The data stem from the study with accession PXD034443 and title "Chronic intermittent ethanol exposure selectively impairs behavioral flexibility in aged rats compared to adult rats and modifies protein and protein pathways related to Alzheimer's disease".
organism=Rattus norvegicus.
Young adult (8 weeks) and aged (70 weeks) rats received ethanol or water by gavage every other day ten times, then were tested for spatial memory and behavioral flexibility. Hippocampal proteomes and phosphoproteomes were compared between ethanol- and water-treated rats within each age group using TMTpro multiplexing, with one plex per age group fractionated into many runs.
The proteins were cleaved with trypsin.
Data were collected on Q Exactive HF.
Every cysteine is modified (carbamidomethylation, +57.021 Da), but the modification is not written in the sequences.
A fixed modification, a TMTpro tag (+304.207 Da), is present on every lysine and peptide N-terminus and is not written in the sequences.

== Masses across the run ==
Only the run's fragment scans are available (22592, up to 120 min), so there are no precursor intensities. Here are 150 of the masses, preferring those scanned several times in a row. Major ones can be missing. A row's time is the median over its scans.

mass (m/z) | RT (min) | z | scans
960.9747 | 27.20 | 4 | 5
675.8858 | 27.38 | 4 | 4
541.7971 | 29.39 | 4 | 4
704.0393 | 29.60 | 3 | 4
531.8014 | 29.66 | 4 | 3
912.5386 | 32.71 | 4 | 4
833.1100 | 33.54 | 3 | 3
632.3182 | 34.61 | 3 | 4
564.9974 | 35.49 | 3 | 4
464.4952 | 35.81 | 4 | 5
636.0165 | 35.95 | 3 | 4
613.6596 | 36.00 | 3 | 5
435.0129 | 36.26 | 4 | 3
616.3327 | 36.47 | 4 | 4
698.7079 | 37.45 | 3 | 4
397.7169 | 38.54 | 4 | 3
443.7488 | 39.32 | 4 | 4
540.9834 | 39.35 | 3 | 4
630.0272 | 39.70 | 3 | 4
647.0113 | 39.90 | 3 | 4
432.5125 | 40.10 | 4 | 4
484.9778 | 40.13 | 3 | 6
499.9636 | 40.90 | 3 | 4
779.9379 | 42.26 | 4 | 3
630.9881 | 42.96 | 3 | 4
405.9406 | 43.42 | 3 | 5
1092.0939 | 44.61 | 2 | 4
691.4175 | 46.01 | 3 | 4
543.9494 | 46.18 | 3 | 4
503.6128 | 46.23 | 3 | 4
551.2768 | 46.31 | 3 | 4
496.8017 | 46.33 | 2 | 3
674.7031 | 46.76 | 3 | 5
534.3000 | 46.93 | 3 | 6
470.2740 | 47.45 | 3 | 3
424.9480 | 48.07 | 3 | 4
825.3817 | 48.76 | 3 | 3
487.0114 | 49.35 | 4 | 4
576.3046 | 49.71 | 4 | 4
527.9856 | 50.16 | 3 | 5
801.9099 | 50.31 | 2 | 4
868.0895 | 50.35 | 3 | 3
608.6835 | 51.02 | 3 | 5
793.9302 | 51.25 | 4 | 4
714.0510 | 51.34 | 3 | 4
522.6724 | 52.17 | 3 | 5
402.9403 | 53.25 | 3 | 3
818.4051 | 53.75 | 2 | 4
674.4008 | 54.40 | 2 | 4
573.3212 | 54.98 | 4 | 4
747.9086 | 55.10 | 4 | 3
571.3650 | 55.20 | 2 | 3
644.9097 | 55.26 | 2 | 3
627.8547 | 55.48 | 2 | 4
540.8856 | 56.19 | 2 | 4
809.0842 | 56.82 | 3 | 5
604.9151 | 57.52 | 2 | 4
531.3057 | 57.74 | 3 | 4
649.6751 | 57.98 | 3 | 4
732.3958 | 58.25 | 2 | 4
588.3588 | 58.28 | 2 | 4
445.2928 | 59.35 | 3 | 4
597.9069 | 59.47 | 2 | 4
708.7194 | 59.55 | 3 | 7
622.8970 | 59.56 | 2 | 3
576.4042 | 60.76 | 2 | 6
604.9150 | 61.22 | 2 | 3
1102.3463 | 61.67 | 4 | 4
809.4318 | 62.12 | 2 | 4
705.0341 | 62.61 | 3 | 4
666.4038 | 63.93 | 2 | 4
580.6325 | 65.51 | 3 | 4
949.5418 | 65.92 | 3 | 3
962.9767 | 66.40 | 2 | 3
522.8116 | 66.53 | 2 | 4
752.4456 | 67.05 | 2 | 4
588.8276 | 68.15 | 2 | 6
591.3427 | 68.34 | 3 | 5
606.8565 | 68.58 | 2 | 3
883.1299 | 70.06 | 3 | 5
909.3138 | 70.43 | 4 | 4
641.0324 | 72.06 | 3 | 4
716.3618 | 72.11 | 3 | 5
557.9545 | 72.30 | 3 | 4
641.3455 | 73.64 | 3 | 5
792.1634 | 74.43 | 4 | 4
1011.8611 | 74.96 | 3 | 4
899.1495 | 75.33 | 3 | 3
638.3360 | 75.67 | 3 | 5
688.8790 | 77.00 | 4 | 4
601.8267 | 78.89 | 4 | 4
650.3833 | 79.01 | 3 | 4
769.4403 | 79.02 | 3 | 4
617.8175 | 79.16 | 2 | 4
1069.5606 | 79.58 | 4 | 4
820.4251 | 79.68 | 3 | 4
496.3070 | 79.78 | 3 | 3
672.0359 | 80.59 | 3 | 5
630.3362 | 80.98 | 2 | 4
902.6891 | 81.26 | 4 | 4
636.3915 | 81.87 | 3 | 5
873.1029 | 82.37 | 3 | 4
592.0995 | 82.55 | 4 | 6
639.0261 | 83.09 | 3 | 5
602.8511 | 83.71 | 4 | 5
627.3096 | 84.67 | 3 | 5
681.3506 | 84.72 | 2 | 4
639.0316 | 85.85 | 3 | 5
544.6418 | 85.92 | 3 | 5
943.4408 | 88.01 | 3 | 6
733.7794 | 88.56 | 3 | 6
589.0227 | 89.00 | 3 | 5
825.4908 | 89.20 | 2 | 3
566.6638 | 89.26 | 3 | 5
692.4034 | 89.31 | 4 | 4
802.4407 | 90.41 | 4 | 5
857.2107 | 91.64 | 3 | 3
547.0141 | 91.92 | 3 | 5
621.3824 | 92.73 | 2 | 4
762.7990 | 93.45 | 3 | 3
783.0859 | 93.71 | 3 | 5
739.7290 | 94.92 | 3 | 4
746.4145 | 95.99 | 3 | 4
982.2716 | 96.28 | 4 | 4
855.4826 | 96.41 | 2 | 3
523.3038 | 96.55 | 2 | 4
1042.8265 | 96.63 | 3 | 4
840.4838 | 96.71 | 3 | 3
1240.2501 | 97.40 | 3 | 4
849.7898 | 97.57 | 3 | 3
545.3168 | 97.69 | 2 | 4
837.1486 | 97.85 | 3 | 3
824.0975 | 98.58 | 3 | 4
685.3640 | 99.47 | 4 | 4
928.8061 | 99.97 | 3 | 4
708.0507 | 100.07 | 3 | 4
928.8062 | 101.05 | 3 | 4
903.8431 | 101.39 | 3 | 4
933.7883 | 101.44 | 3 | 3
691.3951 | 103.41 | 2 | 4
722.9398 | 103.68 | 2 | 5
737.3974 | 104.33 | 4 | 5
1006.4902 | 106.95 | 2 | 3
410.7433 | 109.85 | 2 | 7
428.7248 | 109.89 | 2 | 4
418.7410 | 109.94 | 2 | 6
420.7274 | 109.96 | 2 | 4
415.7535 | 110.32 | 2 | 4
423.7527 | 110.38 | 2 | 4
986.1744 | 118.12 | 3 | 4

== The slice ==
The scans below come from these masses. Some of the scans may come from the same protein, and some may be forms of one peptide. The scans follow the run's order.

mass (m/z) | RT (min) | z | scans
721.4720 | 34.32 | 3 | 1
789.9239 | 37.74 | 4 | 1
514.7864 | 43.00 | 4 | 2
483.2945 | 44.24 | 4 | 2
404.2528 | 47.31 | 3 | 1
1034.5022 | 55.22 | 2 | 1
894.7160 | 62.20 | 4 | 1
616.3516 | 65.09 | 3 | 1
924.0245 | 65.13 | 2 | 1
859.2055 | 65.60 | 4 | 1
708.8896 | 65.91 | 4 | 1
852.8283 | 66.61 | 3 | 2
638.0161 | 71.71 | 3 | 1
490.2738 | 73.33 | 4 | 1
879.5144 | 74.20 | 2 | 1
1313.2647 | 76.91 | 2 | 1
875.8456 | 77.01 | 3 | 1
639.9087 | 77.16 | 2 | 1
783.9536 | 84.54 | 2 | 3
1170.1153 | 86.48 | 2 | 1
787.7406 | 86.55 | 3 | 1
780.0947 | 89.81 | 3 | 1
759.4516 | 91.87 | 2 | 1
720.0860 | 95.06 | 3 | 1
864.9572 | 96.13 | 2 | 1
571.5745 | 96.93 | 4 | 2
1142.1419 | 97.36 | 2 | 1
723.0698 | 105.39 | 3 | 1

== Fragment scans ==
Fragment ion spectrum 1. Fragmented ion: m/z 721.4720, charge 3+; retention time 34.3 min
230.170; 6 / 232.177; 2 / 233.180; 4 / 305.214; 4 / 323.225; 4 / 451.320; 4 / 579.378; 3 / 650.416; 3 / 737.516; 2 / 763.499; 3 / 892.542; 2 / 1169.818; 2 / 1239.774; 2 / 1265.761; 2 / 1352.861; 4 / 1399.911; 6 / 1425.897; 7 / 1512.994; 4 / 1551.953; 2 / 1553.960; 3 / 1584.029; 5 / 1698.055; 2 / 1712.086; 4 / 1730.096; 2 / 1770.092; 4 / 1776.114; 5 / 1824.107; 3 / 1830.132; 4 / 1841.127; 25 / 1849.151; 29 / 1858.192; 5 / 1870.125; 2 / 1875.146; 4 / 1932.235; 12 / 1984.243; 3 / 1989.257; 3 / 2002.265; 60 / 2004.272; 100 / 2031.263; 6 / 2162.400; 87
Sequences that fit:
#1 KKTELAQK (0.90)
Ion assignments: 305.214 -> whole tag | 451.320 -> y1 | 579.378 -> y2 | 650.416 -> y3 | 737.516 -> b1 | 763.499 -> y4 | 892.542 -> y5 | 1169.818 -> b2 | 1399.911 -> b4 | 1425.897 -> y7 | 1512.994 -> b5 | 1584.029 -> b6 | 1712.086 -> b7 | 2162.400 -> prec

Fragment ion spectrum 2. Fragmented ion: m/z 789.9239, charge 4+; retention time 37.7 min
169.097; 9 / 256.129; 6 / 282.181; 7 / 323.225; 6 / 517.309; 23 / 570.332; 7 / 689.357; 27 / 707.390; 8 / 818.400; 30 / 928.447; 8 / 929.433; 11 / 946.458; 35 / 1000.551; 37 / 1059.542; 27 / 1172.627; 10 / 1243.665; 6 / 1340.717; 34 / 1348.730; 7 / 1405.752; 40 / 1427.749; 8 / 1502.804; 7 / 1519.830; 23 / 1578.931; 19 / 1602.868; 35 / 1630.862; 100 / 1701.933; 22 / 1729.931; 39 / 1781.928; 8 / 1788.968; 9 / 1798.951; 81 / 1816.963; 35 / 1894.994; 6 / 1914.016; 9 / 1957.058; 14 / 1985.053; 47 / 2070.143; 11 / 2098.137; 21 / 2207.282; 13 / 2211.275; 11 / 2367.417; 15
Sequences that fit:
#1 QHHHRPPPGGPQVSPALLQEGN[Deamidated]GLTAR (0.98)
Ion assignments: 169.097 -> int PA | 256.129 -> int SPA | 282.181 -> int PAL | 517.309 -> y5 | 570.332 -> b2 | 689.357 -> y7 | 707.390 -> b3 | 818.400 -> y8 | 928.447 -> y9-H2O | 929.433 -> y9-NH3 | 946.458 -> y9 | 1000.551 -> b5 | 1059.542 -> y10 | 1172.627 -> y11 | 1243.665 -> y12 | 1340.717 -> y13 | 1348.730 -> b9 | 1405.752 -> b10 | 1427.749 -> y14 | 1502.804 -> b11 | 1602.868 -> a12 | 1630.862 -> b12 | 1701.933 -> a13 | 1729.931 -> b13 | 1788.968 -> a14 | 1798.951 -> b14-H2O | 1816.963 -> b14 | 1914.016 -> b15 | 1957.058 -> a16 | 1985.053 -> b16 | 2070.143 -> a17 | 2098.137 -> b17

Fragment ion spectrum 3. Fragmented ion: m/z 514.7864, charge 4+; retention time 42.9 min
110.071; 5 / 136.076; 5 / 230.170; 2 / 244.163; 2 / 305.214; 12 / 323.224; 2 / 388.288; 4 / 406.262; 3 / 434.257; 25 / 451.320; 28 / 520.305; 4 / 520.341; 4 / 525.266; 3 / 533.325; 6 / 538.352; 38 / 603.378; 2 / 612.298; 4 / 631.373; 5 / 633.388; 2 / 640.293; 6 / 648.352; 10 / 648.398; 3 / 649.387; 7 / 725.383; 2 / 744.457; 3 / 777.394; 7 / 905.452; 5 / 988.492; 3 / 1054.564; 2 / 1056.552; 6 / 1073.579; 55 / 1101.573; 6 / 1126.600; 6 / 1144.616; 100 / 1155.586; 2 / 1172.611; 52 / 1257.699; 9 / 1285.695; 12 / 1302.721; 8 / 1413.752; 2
Sequences that fit:
#1 EVDEQMLNVQNK as its M+1 isotope (0.35)
#2 TNIYLDEEGHQK as its M+1 isotope (0.10)
Ion assignments (best match): 305.214 -> whole tag | 406.262 -> a1 | 434.257 -> b1 | 451.320 -> y1 | 533.325 -> b2 | 648.352 -> b3 | 777.394 -> b4 | 905.452 -> b5

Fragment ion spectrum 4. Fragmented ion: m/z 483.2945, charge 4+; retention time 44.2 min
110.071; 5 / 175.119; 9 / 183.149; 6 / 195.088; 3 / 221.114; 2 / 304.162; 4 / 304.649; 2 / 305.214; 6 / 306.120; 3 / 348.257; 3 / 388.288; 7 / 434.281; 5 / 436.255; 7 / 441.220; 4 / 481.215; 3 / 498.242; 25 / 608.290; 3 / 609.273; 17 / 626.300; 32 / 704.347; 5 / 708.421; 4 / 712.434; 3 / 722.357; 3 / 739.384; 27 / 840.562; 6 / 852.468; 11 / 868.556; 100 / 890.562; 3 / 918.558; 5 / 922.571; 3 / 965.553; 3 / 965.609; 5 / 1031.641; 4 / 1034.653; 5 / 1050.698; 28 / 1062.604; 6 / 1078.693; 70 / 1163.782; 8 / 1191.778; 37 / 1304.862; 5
Sequences that fit:
#1 MKPILLQGHER (0.99)
Ion assignments: 110.071 -> imm H | 175.119 -> y1 | 195.088 -> int GH | 221.114 -> y3++ | 304.162 -> y2 | 304.649 -> y5-H2O++ | 305.214 -> whole tag | 436.255 -> b1 | 441.220 -> y3 | 481.215 -> y4-NH3 | 498.242 -> y4 | 608.290 -> y5-H2O | 609.273 -> y5-NH3 | 626.300 -> y5 | 722.357 -> y6-NH3 | 739.384 -> y6 | 840.562 -> a2 | 852.468 -> y7 | 868.556 -> b2 | 965.553 -> y8 | 965.609 -> b3 | 1050.698 -> a4 | 1062.604 -> y9 | 1078.693 -> b4 | 1163.782 -> a5 | 1191.778 -> b5 | 1304.862 -> b6

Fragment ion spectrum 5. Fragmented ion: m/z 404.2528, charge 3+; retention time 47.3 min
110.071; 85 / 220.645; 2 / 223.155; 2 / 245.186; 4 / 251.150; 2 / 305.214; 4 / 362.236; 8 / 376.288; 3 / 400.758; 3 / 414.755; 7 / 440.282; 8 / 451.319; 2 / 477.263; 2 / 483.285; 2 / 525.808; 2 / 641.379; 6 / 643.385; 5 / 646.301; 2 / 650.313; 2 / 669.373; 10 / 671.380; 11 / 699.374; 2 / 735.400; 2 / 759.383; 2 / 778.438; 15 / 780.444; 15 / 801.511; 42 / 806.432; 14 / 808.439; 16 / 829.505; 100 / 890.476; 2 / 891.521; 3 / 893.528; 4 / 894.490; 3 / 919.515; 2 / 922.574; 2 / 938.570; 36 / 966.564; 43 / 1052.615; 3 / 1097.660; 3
Sequences that fit: no peptide assigned

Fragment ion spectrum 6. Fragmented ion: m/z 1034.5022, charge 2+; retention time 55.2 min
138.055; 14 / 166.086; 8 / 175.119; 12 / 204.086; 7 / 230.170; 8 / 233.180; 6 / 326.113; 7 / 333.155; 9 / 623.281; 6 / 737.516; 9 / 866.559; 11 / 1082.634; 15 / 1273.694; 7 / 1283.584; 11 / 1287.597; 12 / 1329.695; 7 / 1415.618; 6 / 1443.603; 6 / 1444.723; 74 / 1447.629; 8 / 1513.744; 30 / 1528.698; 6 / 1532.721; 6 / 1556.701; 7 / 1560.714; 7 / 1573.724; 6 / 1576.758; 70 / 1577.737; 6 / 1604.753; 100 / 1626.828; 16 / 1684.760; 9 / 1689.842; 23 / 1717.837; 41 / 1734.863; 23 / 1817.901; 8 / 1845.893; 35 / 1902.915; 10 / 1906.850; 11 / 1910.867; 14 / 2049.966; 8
Sequences that fit:
#1 KESESCDCLQGF (0.99)
Ion assignments: 166.086 -> y1 | 333.155 -> y3-H2O | 737.516 -> b1 | 866.559 -> b2 | 1082.634 -> b4 | 1329.695 -> b6 | 1444.723 -> b7 | 1576.758 -> a8 | 1604.753 -> b8 | 1689.842 -> a9 | 1717.837 -> b9 | 1817.901 -> a10 | 1845.893 -> b10 | 1902.915 -> b11

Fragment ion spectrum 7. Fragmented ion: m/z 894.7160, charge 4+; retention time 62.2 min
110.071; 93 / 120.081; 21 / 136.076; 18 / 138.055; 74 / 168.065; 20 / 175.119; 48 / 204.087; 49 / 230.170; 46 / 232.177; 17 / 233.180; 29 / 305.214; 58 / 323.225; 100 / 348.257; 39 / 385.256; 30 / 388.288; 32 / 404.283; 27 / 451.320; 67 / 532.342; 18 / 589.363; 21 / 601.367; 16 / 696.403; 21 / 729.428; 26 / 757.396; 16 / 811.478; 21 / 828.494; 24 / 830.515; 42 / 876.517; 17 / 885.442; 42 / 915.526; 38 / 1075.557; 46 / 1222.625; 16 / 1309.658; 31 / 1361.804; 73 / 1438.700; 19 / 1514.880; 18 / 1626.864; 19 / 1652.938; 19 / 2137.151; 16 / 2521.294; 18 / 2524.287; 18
Sequences that fit:
#1 VQGPENKPGHLEQDESFCSVQLELAR (0.99)
Ion assignments: 110.071 -> imm H | 120.081 -> imm F | 175.119 -> y1 | 305.214 -> whole tag | 404.283 -> b1 | 532.342 -> b2 | 589.363 -> b3 | 601.367 -> y5 | 729.428 -> y6 | 828.494 -> y7 | 915.526 -> y8 | 1075.557 -> y9 | 1222.625 -> y10 | 1309.658 -> y11 | 1361.804 -> b7 | 1438.700 -> y12 | 1652.938 -> b10

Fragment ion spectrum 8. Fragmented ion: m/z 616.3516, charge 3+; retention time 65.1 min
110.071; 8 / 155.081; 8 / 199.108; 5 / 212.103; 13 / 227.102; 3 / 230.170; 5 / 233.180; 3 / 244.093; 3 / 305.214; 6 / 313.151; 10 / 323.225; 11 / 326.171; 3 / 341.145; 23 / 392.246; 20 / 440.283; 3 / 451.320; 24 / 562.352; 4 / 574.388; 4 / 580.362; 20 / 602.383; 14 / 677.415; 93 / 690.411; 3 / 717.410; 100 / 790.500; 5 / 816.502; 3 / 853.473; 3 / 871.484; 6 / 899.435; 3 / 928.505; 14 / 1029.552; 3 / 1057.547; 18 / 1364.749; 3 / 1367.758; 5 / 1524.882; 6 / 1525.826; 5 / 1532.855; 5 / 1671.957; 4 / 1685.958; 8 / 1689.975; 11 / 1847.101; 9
Sequences that fit:
#1 SPLDPGGELPEK (0.99)
Ion assignments: 155.081 -> int PG | 199.108 -> int PE-CO | 212.103 -> int PGG | 227.102 -> int PE | 244.093 -> int GGE | 305.214 -> whole tag | 326.171 -> int PLD | 341.145 -> int PGGE | 392.246 -> b1 | 451.320 -> y1 | 562.352 -> y2-H2O | 574.388 -> a3 | 580.362 -> y2 | 602.383 -> b3 | 677.415 -> y3 | 717.410 -> b4 | 790.500 -> y4 | 853.473 -> b6-H2O | 871.484 -> b6 | 928.505 -> b7 | 1029.552 -> a8 | 1057.547 -> b8

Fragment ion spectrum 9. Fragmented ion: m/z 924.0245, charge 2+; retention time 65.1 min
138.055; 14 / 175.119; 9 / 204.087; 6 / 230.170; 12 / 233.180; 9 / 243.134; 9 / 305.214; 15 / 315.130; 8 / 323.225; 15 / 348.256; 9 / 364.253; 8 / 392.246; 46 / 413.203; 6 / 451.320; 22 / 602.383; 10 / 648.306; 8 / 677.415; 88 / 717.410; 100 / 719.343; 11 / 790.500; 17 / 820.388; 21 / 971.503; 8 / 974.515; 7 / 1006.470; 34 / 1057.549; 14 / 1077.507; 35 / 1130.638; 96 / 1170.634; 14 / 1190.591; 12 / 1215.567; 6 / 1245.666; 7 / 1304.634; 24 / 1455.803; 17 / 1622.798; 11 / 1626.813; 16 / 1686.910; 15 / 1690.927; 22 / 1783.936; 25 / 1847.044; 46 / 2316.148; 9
Same neutral mass as scan 8, in a different charge state and at about the same time. Shared peaks include scan 8's b1, b3, b4, b8, y1, y3 and y4.
Sequences that fit:
#1 SPLDPGGELPEK (0.99)
Ion assignments: 243.134 -> int EL | 305.214 -> whole tag | 364.253 -> a1 | 392.246 -> b1 | 451.320 -> y1 | 602.383 -> b3 | 677.415 -> y3 | 717.410 -> b4 | 790.500 -> y4 | 1057.549 -> b8 | 1130.638 -> y8 | 1170.634 -> b9 | 1245.666 -> y9 | 1455.803 -> y11 | 1847.044 -> prec

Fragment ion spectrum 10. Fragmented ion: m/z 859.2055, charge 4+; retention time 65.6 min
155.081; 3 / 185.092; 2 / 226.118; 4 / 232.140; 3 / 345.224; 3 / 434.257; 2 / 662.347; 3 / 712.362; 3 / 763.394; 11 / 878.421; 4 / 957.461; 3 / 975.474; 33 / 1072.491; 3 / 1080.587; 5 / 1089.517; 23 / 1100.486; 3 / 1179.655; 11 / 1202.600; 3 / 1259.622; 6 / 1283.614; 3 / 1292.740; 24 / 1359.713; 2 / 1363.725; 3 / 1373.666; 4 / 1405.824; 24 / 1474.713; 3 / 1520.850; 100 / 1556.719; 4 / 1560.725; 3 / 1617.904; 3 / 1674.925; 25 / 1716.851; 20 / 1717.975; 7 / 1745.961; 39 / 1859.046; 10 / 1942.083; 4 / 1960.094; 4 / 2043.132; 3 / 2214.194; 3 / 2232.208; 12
Sequences that fit:
#1 HRPGAQEVLIDPGALTTNGINPDTSTEIGR (0.99)
Ion assignments: 155.081 -> int PG | 226.118 -> int PGA | 232.140 -> y2 | 345.224 -> y3 | 662.347 -> y6 | 763.394 -> y7 | 878.421 -> y8 | 957.461 -> y9-H2O | 975.474 -> y9 | 1072.491 -> y10-NH3 | 1080.587 -> b7 | 1089.517 -> y10 | 1179.655 -> b8 | 1202.600 -> y11 | 1259.622 -> y12 | 1292.740 -> b9 | 1373.666 -> y13 | 1405.824 -> b10 | 1474.713 -> y14 | 1520.850 -> b11 | 1617.904 -> b12 | 1674.925 -> b13 | 1717.975 -> a14 | 1745.961 -> b14 | 1859.046 -> b15 | 1942.083 -> b16-H2O | 1960.094 -> b16 | 2043.132 -> b17-H2O | 2214.194 -> b19-H2O | 2232.208 -> b19

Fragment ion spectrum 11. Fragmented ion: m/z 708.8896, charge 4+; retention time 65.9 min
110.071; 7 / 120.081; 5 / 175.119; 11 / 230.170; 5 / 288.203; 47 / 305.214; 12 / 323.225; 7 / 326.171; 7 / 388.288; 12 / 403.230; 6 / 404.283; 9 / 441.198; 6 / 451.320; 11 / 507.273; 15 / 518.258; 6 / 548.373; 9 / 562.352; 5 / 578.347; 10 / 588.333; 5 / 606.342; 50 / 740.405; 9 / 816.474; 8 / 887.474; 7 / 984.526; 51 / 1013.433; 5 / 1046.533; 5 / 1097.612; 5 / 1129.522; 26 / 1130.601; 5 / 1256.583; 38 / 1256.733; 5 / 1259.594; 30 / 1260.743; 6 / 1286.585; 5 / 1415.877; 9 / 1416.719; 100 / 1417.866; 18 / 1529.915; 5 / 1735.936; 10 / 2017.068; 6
Sequences that fit:
#1 DSVPLDDQEKLPFTVVHER (0.99)
Ion assignments: 110.071 -> imm H | 120.081 -> imm F | 175.119 -> y1 | 305.214 -> whole tag | 326.171 -> int PLD | 441.198 -> int PLDD | 507.273 -> b2 | 578.347 -> a3 | 588.333 -> b3-H2O | 606.342 -> b3 | 740.405 -> y6 | 816.474 -> b5 | 887.474 -> y7 | 984.526 -> y8 | 1046.533 -> b7 | 1097.612 -> y9 | 1529.915 -> y10 | 1735.936 -> b10 | 2017.068 -> y14

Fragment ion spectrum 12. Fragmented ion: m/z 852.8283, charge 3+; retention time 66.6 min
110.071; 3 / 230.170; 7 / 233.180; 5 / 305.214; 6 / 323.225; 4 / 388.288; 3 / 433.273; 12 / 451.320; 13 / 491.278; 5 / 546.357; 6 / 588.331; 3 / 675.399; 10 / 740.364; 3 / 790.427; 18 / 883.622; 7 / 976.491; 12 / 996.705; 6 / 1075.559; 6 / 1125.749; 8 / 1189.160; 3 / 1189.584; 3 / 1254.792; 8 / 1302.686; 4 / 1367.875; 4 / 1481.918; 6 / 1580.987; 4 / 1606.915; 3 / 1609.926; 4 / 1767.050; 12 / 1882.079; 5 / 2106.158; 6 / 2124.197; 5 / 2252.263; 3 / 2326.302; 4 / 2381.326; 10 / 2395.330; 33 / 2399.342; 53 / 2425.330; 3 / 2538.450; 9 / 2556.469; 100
Sequences that fit:
#1 QLEN[Deamidated]GEVNIEELKK (0.99)
Ion assignments: 305.214 -> whole tag | 433.273 -> b1 | 451.320 -> y1 | 546.357 -> b2 | 675.399 -> b3 | 790.427 -> b4 | 883.622 -> y2 | 976.491 -> b6 | 996.705 -> y3 | 1075.559 -> b7 | 1125.749 -> y4 | 1254.792 -> y5 | 1302.686 -> b9 | 1367.875 -> y6 | 1481.918 -> y7 | 1580.987 -> y8 | 1767.050 -> y10 | 1882.079 -> y11 | 2106.158 -> b13 | 2124.197 -> y13 | 2556.469 -> prec

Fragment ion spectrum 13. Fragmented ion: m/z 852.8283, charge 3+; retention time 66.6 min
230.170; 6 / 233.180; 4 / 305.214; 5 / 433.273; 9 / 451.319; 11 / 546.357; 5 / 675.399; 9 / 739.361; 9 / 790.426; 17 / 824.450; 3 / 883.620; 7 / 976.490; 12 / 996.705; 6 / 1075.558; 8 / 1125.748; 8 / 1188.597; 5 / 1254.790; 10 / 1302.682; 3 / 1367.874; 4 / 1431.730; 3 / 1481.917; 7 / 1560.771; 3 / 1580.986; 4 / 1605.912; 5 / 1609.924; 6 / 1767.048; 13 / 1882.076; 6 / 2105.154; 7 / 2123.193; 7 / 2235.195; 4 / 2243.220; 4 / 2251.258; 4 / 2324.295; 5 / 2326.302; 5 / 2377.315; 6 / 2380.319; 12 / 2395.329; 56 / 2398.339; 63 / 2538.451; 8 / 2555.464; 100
Same precursor as scan 12 and at about the same time. Shared peaks include scan 12's y3, y4, y5, y6, y7, y8, y10 and y11.
Sequences that fit:
#1 QLEN[Deamidated]GEVNIEELKK (0.99)
Ion assignments: 305.214 -> whole tag | 433.273 -> b1 | 451.319 -> y1 | 546.357 -> b2 | 675.399 -> b3 | 790.426 -> b4 | 883.620 -> y2 | 976.490 -> b6 | 996.705 -> y3 | 1075.558 -> b7 | 1125.748 -> y4 | 1254.790 -> y5 | 1302.682 -> b9 | 1367.874 -> y6 | 1431.730 -> b10 | 1481.917 -> y7 | 1560.771 -> b11 | 1580.986 -> y8 | 1767.048 -> y10 | 1882.076 -> y11

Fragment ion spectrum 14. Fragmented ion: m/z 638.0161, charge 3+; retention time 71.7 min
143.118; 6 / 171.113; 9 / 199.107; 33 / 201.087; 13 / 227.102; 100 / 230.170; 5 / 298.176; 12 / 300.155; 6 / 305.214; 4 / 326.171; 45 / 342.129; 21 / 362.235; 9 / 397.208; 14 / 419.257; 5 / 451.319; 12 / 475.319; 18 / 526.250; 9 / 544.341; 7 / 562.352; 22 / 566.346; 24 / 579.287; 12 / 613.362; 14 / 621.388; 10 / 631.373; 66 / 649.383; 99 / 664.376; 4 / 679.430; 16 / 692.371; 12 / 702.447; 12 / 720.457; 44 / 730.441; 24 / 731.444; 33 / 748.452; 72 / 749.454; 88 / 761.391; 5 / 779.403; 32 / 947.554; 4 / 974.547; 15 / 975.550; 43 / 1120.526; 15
Sequences that fit:
#1 NCLSPEDIIDK (0.90)
Ion assignments: 305.214 -> whole tag | 419.257 -> b1 | 451.319 -> y1 | 566.346 -> y2 | 579.287 -> b2 | 664.376 -> a3 | 679.430 -> y3 | 692.371 -> b3 | 761.391 -> b4-H2O | 779.403 -> b4 | 1120.526 -> b7

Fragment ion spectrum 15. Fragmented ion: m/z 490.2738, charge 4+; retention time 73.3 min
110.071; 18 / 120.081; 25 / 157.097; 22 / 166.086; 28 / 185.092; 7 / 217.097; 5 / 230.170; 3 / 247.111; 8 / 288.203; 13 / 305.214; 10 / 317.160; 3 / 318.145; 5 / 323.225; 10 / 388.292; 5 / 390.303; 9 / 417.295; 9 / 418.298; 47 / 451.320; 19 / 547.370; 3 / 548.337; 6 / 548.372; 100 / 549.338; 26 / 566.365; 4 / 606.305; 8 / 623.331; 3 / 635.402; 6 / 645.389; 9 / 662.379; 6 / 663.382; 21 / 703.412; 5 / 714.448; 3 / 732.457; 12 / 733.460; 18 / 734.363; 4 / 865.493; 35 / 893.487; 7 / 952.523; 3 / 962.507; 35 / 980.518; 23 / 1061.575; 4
Sequences that fit:
#1 IMNT[Dehydrated]FSVM[Oxidation]PSPK (0.55)
#2 IMNTFS[Dehydrated]VM[Oxidation]PSPK (0.30)
Ion assignments (best match): 120.081 -> imm F | 157.097 -> int PS-CO | 185.092 -> int PS | 247.111 -> int VM[Oxidation] | 305.214 -> whole tag | 318.145 -> int T[Dehydrated]FS | 390.303 -> a1 | 418.298 -> b1 | 451.320 -> y1 | 548.372 -> y2 | 549.338 -> b2 | 635.402 -> y3 | 663.382 -> b3 | 714.448 -> y4-H2O | 732.457 -> y4 | 865.493 -> a5 | 893.487 -> b5 | 952.523 -> a6 | 962.507 -> b6-H2O | 980.518 -> b6 | 1061.575 -> b7-H2O

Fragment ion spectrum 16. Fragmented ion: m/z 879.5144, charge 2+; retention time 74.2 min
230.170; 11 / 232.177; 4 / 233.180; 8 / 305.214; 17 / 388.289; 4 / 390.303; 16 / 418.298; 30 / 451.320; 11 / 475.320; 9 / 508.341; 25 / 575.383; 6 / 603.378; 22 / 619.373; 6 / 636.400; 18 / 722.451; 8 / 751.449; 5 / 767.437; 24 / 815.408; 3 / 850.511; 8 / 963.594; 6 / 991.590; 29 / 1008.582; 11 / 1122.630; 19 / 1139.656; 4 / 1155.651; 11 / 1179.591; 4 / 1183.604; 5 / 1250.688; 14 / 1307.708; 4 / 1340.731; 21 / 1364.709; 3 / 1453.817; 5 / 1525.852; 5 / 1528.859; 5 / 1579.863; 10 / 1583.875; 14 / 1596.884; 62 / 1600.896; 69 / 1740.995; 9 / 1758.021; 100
Sequences that fit:
#1 IGQFQLMQGK (0.99)
Ion assignments: 305.214 -> whole tag | 390.303 -> a1 | 418.298 -> b1 | 451.320 -> y1 | 475.320 -> b2 | 508.341 -> y2 | 575.383 -> a3 | 603.378 -> b3 | 619.373 -> y3-NH3 | 636.400 -> y3 | 767.437 -> y4 | 963.594 -> a6 | 991.590 -> b6 | 1008.582 -> y6 | 1122.630 -> b7 | 1155.651 -> y7 | 1250.688 -> b8 | 1307.708 -> b9 | 1340.731 -> y9 | 1758.021 -> prec

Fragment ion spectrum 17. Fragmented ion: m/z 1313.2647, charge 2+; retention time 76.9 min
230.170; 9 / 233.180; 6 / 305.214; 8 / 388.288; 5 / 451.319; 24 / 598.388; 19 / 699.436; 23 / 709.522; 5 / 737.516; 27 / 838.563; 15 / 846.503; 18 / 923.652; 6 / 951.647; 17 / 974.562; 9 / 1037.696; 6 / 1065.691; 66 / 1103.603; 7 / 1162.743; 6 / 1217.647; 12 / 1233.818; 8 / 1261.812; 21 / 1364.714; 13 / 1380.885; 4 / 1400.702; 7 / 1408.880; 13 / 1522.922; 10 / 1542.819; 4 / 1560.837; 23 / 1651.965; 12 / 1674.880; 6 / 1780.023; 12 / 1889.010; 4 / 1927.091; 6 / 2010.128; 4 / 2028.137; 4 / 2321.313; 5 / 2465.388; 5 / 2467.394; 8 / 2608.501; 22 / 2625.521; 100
Sequences that fit:
#1 KTLNPVFNEQFTFK (0.99)
Ion assignments: 305.214 -> whole tag | 451.319 -> y1 | 598.388 -> y2 | 699.436 -> y3 | 709.522 -> a1 | 737.516 -> b1 | 838.563 -> b2 | 846.503 -> y4 | 923.652 -> a3 | 951.647 -> b3 | 974.562 -> y5 | 1037.696 -> a4 | 1065.691 -> b4 | 1103.603 -> y6 | 1162.743 -> b5 | 1217.647 -> y7 | 1233.818 -> a6 | 1261.812 -> b6 | 1364.714 -> y8 | 1380.885 -> a7 | 1408.880 -> b7 | 1522.922 -> b8 | 1542.819 -> y10-H2O | 1560.837 -> y10 | 1651.965 -> b9 | 1674.880 -> y11 | 1780.023 -> b10 | 1889.010 -> y13 | 1927.091 -> b11 | 2010.128 -> b12-H2O | 2028.137 -> b12 | 2625.521 -> prec

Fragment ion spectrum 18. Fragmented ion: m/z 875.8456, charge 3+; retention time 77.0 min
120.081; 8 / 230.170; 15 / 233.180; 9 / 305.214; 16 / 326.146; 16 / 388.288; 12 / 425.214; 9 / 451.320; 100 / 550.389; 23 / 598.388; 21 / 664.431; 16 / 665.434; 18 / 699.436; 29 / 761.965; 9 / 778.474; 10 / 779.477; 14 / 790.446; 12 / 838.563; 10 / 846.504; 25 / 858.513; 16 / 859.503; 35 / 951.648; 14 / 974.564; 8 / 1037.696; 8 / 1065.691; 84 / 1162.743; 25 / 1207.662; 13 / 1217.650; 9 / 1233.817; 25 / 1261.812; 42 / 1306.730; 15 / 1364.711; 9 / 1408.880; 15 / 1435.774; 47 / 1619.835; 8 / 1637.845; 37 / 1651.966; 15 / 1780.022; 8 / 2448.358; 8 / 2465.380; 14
The same neutral mass as scan 17, at another charge and at about the same time. Recurring here: scan 17's b10, y1, y2, y3, y4, y5, y7 and y8.
Sequences that fit:
#1 KTLNPVFNEQFTFK (0.99)
Ion assignments: 120.081 -> imm F | 305.214 -> whole tag | 451.320 -> y1 | 598.388 -> y2 | 699.436 -> y3 | 761.965 -> b8++ | 838.563 -> b2 | 846.504 -> y4 | 951.648 -> b3 | 974.564 -> y5 | 1037.696 -> a4 | 1065.691 -> b4 | 1162.743 -> b5 | 1217.650 -> y7 | 1233.817 -> a6 | 1261.812 -> b6 | 1364.711 -> y8 | 1408.880 -> b7 | 1651.966 -> b9 | 1780.022 -> b10

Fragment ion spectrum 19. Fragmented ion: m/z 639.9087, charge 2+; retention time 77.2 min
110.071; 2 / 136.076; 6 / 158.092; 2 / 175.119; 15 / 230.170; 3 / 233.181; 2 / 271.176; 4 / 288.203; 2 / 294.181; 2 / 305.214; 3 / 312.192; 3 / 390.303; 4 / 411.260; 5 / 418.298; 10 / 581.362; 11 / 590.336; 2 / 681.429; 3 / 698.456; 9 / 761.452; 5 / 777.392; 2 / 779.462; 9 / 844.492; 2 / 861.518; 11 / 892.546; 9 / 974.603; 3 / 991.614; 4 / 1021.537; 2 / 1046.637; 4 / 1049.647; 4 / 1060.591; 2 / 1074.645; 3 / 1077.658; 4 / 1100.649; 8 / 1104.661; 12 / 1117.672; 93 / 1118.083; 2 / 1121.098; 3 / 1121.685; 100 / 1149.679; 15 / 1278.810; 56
Sequences that fit:
#1 LYPTLVIR (0.99)
Ion assignments: 136.076 -> imm Y | 158.092 -> y1-NH3 | 175.119 -> y1 | 271.176 -> y2-NH3 | 288.203 -> y2 | 294.181 -> int PTL-H2O | 305.214 -> whole tag | 312.192 -> int PTL | 390.303 -> a1 | 411.260 -> int PTLV | 418.298 -> b1 | 581.362 -> b2 | 681.429 -> y6-NH3 | 698.456 -> y6 | 761.452 -> b4-H2O | 779.462 -> b4 | 844.492 -> y7-NH3 | 861.518 -> y7 | 892.546 -> b5 | 991.614 -> b6 | 1278.810 -> prec

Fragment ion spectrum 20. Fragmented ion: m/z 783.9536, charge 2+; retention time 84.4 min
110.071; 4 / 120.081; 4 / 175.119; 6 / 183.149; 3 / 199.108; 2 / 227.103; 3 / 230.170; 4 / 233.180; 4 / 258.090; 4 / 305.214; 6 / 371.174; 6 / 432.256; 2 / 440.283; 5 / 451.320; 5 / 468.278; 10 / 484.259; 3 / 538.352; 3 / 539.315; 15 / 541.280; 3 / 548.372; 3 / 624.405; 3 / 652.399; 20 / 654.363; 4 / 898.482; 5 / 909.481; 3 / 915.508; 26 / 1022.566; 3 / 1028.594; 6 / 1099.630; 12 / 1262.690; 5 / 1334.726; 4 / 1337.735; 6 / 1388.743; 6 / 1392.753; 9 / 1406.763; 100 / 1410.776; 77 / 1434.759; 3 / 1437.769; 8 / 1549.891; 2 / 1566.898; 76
Sequences that fit:
#1 YAIPCLIGISR (0.99)
Ion assignments: 175.119 -> y1 | 305.214 -> whole tag | 371.174 -> int IPC | 432.256 -> y4 | 440.283 -> a1 | 468.278 -> b1 | 484.259 -> int IPCL | 539.315 -> b2 | 541.280 -> int PCLIG | 624.405 -> a3 | 652.399 -> b3 | 654.363 -> int PCLIGI | 898.482 -> y8-NH3 | 909.481 -> b5 | 915.508 -> y8 | 1022.566 -> b6 | 1028.594 -> y9 | 1099.630 -> y10 | 1566.898 -> prec

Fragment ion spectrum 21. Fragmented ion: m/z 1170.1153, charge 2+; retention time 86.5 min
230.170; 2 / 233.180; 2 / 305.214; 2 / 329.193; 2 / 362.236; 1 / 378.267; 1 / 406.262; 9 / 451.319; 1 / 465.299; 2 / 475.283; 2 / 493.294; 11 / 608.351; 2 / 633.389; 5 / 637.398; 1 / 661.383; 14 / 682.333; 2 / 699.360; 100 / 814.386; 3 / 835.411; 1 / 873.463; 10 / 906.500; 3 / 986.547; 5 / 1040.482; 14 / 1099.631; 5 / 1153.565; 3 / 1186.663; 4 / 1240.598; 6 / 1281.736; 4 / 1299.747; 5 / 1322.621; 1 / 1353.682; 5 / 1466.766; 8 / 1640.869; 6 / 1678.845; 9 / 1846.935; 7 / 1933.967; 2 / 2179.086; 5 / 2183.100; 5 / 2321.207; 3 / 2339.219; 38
Sequences that fit:
#1 TSPAPDILSLPEDPCLGPR (0.99)
Ion assignments: 305.214 -> whole tag | 329.193 -> y3 | 378.267 -> a1 | 406.262 -> b1 | 465.299 -> a2 | 475.283 -> b2-H2O | 493.294 -> b2 | 633.389 -> a4 | 661.383 -> b4 | 682.333 -> y6-NH3 | 699.360 -> y6 | 814.386 -> y7 | 873.463 -> b6 | 986.547 -> b7 | 1040.482 -> y9 | 1099.631 -> b8 | 1153.565 -> y10 | 1186.663 -> b9 | 1240.598 -> y11 | 1281.736 -> b10-H2O | 1299.747 -> b10 | 1353.682 -> y12 | 1466.766 -> y13 | 1640.869 -> b13 | 1678.845 -> y15 | 1846.935 -> y17 | 1933.967 -> y18 | 2339.219 -> prec

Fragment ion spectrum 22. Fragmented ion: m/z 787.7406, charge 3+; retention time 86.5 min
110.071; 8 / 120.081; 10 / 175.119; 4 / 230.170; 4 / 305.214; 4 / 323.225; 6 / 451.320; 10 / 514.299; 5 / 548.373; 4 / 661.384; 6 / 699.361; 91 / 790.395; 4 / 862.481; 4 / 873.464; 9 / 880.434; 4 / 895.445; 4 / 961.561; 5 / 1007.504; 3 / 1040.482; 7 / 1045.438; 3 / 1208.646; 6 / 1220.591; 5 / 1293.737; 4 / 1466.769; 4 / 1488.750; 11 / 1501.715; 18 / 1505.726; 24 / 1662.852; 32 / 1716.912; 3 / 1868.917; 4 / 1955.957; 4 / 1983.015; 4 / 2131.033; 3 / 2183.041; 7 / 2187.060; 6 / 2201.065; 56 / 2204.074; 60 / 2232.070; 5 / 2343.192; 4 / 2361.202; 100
Sequences that fit:
#1 TSPAPDILSLPEDPCLGPR and a sodium ion in place of a proton (+21.982 Da), position not fixed by the fragments (0.40)
Ion assignments: 175.119 -> y1 | 305.214 -> whole tag | 661.384 -> b4 | 699.361 -> y6 | 895.445 -> b6 | 1040.482 -> y9 | 1208.646 -> b9 | 1466.769 -> y13 | 1662.852 -> b13 | 1868.917 -> y17 | 1955.957 -> y18 | 2361.202 -> prec

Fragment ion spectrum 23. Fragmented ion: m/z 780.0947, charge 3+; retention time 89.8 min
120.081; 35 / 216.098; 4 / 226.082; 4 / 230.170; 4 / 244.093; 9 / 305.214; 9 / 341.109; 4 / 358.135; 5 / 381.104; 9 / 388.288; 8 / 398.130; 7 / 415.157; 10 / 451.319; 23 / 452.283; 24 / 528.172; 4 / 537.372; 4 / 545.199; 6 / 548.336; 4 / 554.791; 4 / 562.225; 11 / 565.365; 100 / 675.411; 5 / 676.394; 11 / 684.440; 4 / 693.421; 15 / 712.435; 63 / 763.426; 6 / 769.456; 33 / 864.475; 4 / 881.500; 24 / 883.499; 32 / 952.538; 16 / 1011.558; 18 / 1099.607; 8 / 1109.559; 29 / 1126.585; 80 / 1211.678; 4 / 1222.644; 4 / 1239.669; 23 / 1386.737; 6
Sequences that fit:
#1 FIFGNQDLFATSQNK (0.99)
Ion assignments: 120.081 -> imm F | 216.098 -> int SQ | 244.093 -> int QD | 305.214 -> whole tag | 358.135 -> int NQD | 415.157 -> int GNQD | 451.319 -> y1 | 452.283 -> b1 | 537.372 -> a2 | 548.336 -> y2-NH3 | 565.365 -> b2 | 675.411 -> y3-H2O | 676.394 -> y3-NH3 | 684.440 -> a3 | 693.421 -> y3 | 712.435 -> b3 | 763.426 -> y4-NH3 | 769.456 -> b4 | 864.475 -> y5-NH3 | 881.500 -> y5 | 883.499 -> b5 | 952.538 -> y6 | 1011.558 -> b6 | 1099.607 -> y7 | 1109.559 -> b7-NH3 | 1126.585 -> b7 | 1211.678 -> a8 | 1222.644 -> b8-NH3 | 1239.669 -> b8 | 1386.737 -> b9

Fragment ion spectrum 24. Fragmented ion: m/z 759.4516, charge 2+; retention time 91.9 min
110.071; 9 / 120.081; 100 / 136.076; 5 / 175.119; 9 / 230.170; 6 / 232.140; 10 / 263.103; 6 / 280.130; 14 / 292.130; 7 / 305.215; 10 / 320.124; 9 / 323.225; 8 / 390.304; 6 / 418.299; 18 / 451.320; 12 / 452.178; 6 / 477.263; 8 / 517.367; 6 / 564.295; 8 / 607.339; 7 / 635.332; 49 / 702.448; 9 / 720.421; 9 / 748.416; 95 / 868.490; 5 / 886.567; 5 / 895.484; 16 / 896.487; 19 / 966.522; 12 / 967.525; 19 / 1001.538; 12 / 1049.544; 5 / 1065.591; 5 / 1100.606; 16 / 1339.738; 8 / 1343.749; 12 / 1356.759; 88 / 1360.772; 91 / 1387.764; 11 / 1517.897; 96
Sequences that fit:
#1 LVNALASLAEGR (0.90)
Ion assignments: 175.119 -> y1 | 232.140 -> y2 | 305.215 -> whole tag | 390.304 -> a1 | 418.299 -> b1 | 517.367 -> b2 | 702.448 -> b4 | 886.567 -> b6 | 1001.538 -> y10 | 1100.606 -> y11 | 1517.897 -> prec

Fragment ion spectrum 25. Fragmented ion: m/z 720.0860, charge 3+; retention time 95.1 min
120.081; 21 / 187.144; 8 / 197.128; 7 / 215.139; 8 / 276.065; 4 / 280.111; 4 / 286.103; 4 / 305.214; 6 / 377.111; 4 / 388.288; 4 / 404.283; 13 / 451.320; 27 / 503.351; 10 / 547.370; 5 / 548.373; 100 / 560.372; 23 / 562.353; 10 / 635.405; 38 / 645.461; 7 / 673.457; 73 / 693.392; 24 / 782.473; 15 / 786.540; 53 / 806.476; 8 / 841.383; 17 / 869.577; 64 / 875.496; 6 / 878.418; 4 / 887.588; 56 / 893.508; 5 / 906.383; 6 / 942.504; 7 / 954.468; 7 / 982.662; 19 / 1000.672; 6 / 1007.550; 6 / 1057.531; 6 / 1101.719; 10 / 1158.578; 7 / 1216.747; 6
Sequences that fit:
#1 VVGLITITDCFSPK (0.99)
Ion assignments: 120.081 -> imm F | 187.144 -> int IT-CO | 197.128 -> int IT-H2O | 215.139 -> int IT | 276.065 -> int DC | 305.214 -> whole tag | 377.111 -> int TDC | 404.283 -> b1 | 451.320 -> y1 | 503.351 -> b2 | 548.373 -> y2 | 560.372 -> b3 | 635.405 -> y3 | 645.461 -> a4 | 673.457 -> b4 | 782.473 -> y4 | 786.540 -> b5 | 869.577 -> b6-H2O | 887.588 -> b6 | 942.504 -> y5 | 982.662 -> b7-H2O | 1000.672 -> b7 | 1057.531 -> y6 | 1101.719 -> b8 | 1158.578 -> y7 | 1216.747 -> b9

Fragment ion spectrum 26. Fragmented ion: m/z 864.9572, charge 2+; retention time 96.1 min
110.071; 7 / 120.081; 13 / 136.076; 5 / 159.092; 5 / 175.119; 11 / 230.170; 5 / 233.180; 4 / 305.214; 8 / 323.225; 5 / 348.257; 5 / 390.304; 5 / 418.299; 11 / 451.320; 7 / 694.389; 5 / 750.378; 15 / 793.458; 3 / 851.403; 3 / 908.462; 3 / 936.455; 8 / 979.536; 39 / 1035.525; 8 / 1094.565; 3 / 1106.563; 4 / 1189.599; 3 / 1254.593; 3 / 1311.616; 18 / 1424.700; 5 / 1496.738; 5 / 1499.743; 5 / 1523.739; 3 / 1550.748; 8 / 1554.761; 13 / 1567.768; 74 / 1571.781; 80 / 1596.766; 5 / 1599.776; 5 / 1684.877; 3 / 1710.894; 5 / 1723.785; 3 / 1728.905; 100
Sequences that fit:
#1 LGCDWVATIFSR (0.99)
Ion assignments: 120.081 -> imm F | 159.092 -> imm W | 175.119 -> y1 | 305.214 -> whole tag | 390.304 -> a1 | 418.299 -> b1 | 694.389 -> y6 | 750.378 -> b4 | 793.458 -> y7 | 908.462 -> a5 | 936.455 -> b5 | 979.536 -> y8 | 1035.525 -> b6 | 1094.565 -> y9 | 1106.563 -> b7 | 1189.599 -> b8-H2O | 1254.593 -> y10 | 1311.616 -> y11 | 1728.905 -> prec

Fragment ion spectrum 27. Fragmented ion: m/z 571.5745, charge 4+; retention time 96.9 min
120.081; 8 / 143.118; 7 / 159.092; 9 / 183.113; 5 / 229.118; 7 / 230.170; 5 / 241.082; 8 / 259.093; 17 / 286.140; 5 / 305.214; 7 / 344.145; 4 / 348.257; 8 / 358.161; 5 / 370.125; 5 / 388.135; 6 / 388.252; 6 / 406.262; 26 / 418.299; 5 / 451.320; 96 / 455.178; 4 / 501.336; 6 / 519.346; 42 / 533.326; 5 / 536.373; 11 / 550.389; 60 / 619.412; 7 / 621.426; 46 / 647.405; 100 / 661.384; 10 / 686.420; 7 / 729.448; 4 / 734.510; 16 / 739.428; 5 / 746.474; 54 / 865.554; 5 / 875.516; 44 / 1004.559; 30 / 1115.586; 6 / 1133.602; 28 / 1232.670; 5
Sequences that fit:
#1 TLQVEEEVDAMLAVK (0.99)
Ion assignments: 229.118 -> int VE | 241.082 -> int EE-H2O | 259.093 -> int EE | 286.140 -> int VDA | 305.214 -> whole tag | 344.145 -> int EVD | 358.161 -> int VEE | 370.125 -> int EEE-H2O | 388.135 -> int EEE | 406.262 -> b1 | 451.320 -> y1 | 501.336 -> b2-H2O | 519.346 -> b2 | 550.389 -> y2 | 619.412 -> a3 | 621.426 -> y3 | 647.405 -> b3 | 729.448 -> b4-NH3 | 734.510 -> y4 | 746.474 -> b4 | 865.554 -> y5 | 875.516 -> b5 | 1004.559 -> b6 | 1115.586 -> b7-H2O | 1133.602 -> b7 | 1232.670 -> b8

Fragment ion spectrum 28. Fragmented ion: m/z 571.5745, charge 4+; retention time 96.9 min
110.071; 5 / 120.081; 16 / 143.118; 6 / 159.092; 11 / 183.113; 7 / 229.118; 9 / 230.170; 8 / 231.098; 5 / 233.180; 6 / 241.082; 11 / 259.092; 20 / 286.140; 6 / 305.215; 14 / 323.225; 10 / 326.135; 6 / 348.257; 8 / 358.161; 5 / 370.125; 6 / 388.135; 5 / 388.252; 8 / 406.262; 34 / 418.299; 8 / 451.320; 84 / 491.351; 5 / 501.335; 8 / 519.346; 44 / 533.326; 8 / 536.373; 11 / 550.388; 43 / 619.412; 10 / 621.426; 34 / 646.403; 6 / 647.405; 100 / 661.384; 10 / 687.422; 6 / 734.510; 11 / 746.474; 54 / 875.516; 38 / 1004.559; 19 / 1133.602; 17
The same precursor as scan 27 and at about the same time. Shared peaks include scan 27's b4, b5, b6, b7, y1, y2, y3 and y4.
Sequences that fit:
#1 TLQVEEEVDAMLAVK (0.99)
Ion assignments: 229.118 -> int VE | 231.098 -> int EE-CO | 241.082 -> int EE-H2O | 259.092 -> int EE | 286.140 -> int VDA | 305.215 -> whole tag | 358.161 -> int VEE | 370.125 -> int EEE-H2O | 388.135 -> int EEE | 406.262 -> b1 | 451.320 -> y1 | 491.351 -> a2 | 501.335 -> b2-H2O | 519.346 -> b2 | 550.388 -> y2 | 619.412 -> a3 | 621.426 -> y3 | 647.405 -> b3 | 734.510 -> y4 | 746.474 -> b4 | 875.516 -> b5 | 1004.559 -> b6 | 1133.602 -> b7

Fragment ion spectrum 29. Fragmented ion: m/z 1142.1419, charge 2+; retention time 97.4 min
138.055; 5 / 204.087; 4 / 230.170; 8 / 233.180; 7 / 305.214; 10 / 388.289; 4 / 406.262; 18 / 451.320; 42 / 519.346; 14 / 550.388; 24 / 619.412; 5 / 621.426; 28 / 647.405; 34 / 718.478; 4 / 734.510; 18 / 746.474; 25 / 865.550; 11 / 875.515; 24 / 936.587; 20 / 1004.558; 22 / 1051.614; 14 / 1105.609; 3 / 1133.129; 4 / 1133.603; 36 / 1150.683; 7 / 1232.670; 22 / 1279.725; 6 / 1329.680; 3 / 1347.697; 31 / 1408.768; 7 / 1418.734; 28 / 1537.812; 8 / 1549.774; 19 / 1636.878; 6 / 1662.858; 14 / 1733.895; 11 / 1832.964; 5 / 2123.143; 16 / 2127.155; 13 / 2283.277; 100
The same neutral mass as scan 27, in a different charge state and at about the same time. Shared peaks include that scan's b6, b7, b8, y1, y2, y3, y4 and y5.
Sequences that fit:
#1 TLQVEEEVDAMLAVK (0.99)
Ion assignments: 305.214 -> whole tag | 406.262 -> b1 | 451.320 -> y1 | 519.346 -> b2 | 550.388 -> y2 | 619.412 -> a3 | 621.426 -> y3 | 647.405 -> b3 | 718.478 -> a4 | 734.510 -> y4 | 746.474 -> b4 | 865.550 -> y5 | 875.515 -> b5 | 936.587 -> y6 | 1004.558 -> b6 | 1051.614 -> y7 | 1105.609 -> a7 | 1133.129 -> prec-H2O++ | 1133.603 -> b7 | 1150.683 -> y8 | 1232.670 -> b8 | 1279.725 -> y9 | 1329.680 -> b9-H2O | 1347.697 -> b9 | 1408.768 -> y10 | 1418.734 -> b10 | 1537.812 -> y11 | 1549.774 -> b11 | 1636.878 -> y12 | 1662.858 -> b12 | 1733.895 -> b13 | 1832.964 -> b14 | 2283.277 -> prec

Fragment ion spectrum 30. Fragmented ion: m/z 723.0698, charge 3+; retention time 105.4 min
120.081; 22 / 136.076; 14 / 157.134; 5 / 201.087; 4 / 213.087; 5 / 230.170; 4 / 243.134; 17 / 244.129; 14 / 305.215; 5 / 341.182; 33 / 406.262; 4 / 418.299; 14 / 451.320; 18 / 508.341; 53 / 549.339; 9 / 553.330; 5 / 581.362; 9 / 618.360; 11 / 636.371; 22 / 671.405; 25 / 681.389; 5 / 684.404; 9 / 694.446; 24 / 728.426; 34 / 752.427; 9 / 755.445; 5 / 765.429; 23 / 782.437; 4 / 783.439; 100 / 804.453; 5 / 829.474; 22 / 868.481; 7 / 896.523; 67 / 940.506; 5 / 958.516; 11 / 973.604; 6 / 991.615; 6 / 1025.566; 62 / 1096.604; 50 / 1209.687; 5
Sequences that fit:
#1 LMSFLEALETGYGK (0.99)
Ion assignments: 120.081 -> imm F | 136.076 -> imm Y | 201.087 -> int EA | 243.134 -> int LE | 305.215 -> whole tag | 418.299 -> b1 | 451.320 -> y1 | 508.341 -> y2 | 549.339 -> b2 | 618.360 -> b3-H2O | 636.371 -> b3 | 671.405 -> y3 | 728.426 -> y4 | 755.445 -> a4 | 765.429 -> b4-H2O | 783.439 -> b4 | 829.474 -> y5 | 896.523 -> b5 | 940.506 -> y6-H2O | 958.516 -> y6 | 1025.566 -> b6 | 1096.604 -> b7 | 1209.687 -> b8

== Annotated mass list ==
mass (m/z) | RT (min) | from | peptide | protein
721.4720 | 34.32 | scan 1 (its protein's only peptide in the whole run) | KKTELAQK | Ist1 (rests on one peptide)
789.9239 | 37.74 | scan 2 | QHHHRPPPGGPQVSPALLQEGN[Deamidated]GLTAR | Carmil2
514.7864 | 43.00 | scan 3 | EVDEQMLNVQNK as its M+1 isotope (only a guess) | Tubb4b (or a close relative), if the peptide is right
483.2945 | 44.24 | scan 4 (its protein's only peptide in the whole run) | MKPILLQGHER | Eif3i (rests on one peptide)
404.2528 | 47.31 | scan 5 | unknown | -
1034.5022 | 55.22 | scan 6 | KESESCDCLQGF | Tubb2a (or a close relative)
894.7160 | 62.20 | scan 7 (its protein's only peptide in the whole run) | VQGPENKPGHLEQDESFCSVQLELAR | Ssh2 (rests on one peptide)
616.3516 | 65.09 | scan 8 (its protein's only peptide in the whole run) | SPLDPGGELPEK | Camsap1 (rests on one peptide)
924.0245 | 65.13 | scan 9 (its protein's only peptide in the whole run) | SPLDPGGELPEK | Camsap1 (rests on one peptide)
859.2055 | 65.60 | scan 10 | HRPGAQEVLIDPGALTTNGINPDTSTEIGR | Trappc9
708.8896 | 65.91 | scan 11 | DSVPLDDQEKLPFTVVHER | Pigs
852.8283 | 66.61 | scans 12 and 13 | QLEN[Deamidated]GEVNIEELKK | Pde1b
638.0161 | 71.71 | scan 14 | NCLSPEDIIDK | Trappc9
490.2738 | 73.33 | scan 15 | IMNT[Dehydrated]FSVM[Oxidation]PSPK (site uncertain) | Tubb2a (or a close relative)
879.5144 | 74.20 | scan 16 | IGQFQLMQGK | Ivd
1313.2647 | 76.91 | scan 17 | KTLNPVFNEQFTFK | Syt1
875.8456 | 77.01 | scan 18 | KTLNPVFNEQFTFK | Syt1
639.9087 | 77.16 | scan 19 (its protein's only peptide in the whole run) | LYPTLVIR | Elp3 (rests on one peptide)
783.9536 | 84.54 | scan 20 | YAIPCLIGISR | Pi4ka
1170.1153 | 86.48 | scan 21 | TSPAPDILSLPEDPCLGPR | Carmil2
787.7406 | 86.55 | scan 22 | TSPAPDILSLPEDPCLGPR plus a sodium ion in place of a proton (+21.982 Da), site not determined (only a guess) | Carmil2, if the peptide is right
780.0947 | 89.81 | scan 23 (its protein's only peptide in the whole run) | FIFGNQDLFATSQNK | Itch (rests on one peptide)
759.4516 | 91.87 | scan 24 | LVNALASLAEGR | Armc9
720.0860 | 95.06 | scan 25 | VVGLITITDCFSPK | Trappc9
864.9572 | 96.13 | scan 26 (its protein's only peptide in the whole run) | LGCDWVATIFSR | Ubash3b (rests on one peptide)
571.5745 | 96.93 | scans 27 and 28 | TLQVEEEVDAMLAVK | Syt1
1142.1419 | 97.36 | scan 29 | TLQVEEEVDAMLAVK | Syt1
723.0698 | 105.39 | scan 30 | LMSFLEALETGYGK | Pde1b

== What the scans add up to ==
- Scans 2 and 21: 2 peptides of Capping protein regulator and myosin 1 linker 2 (Carmil2, A0A8I6AF10). These scans cover residues 989-1015 and 1285-1303 of its 1395 residues. Scan 22 may belong here too.
- Scans 6 and 15: 2 peptides of Tubulin beta-2A chain (Tubb2a, P85108). These scans cover residues 122-133 and 163-174 of its 445 residues. Each could also come from a close relative.
- Scans 10, 14 and 25: 3 peptides of Trafficking protein particle complex subunit 9 (Trappc9, D3ZJK6). These scans cover residues 77-90, 284-313 and 316-326 of its 925 residues.
- Scans 12, 13 and 30: 2 peptides of Dual specificity calcium/calmodulin-dependent 3',5'-cyclic nucleotide phosphodiesterase 1B (Pde1b, Q01066). These scans cover residues 44-57 and 203-216 of its 535 residues.
- Scans 17, 18, 27, 28 and 29: 2 peptides of Synaptotagmin-1 (Syt1, P21707). These scans cover residues 200-213 and 406-420 of its 421 residues.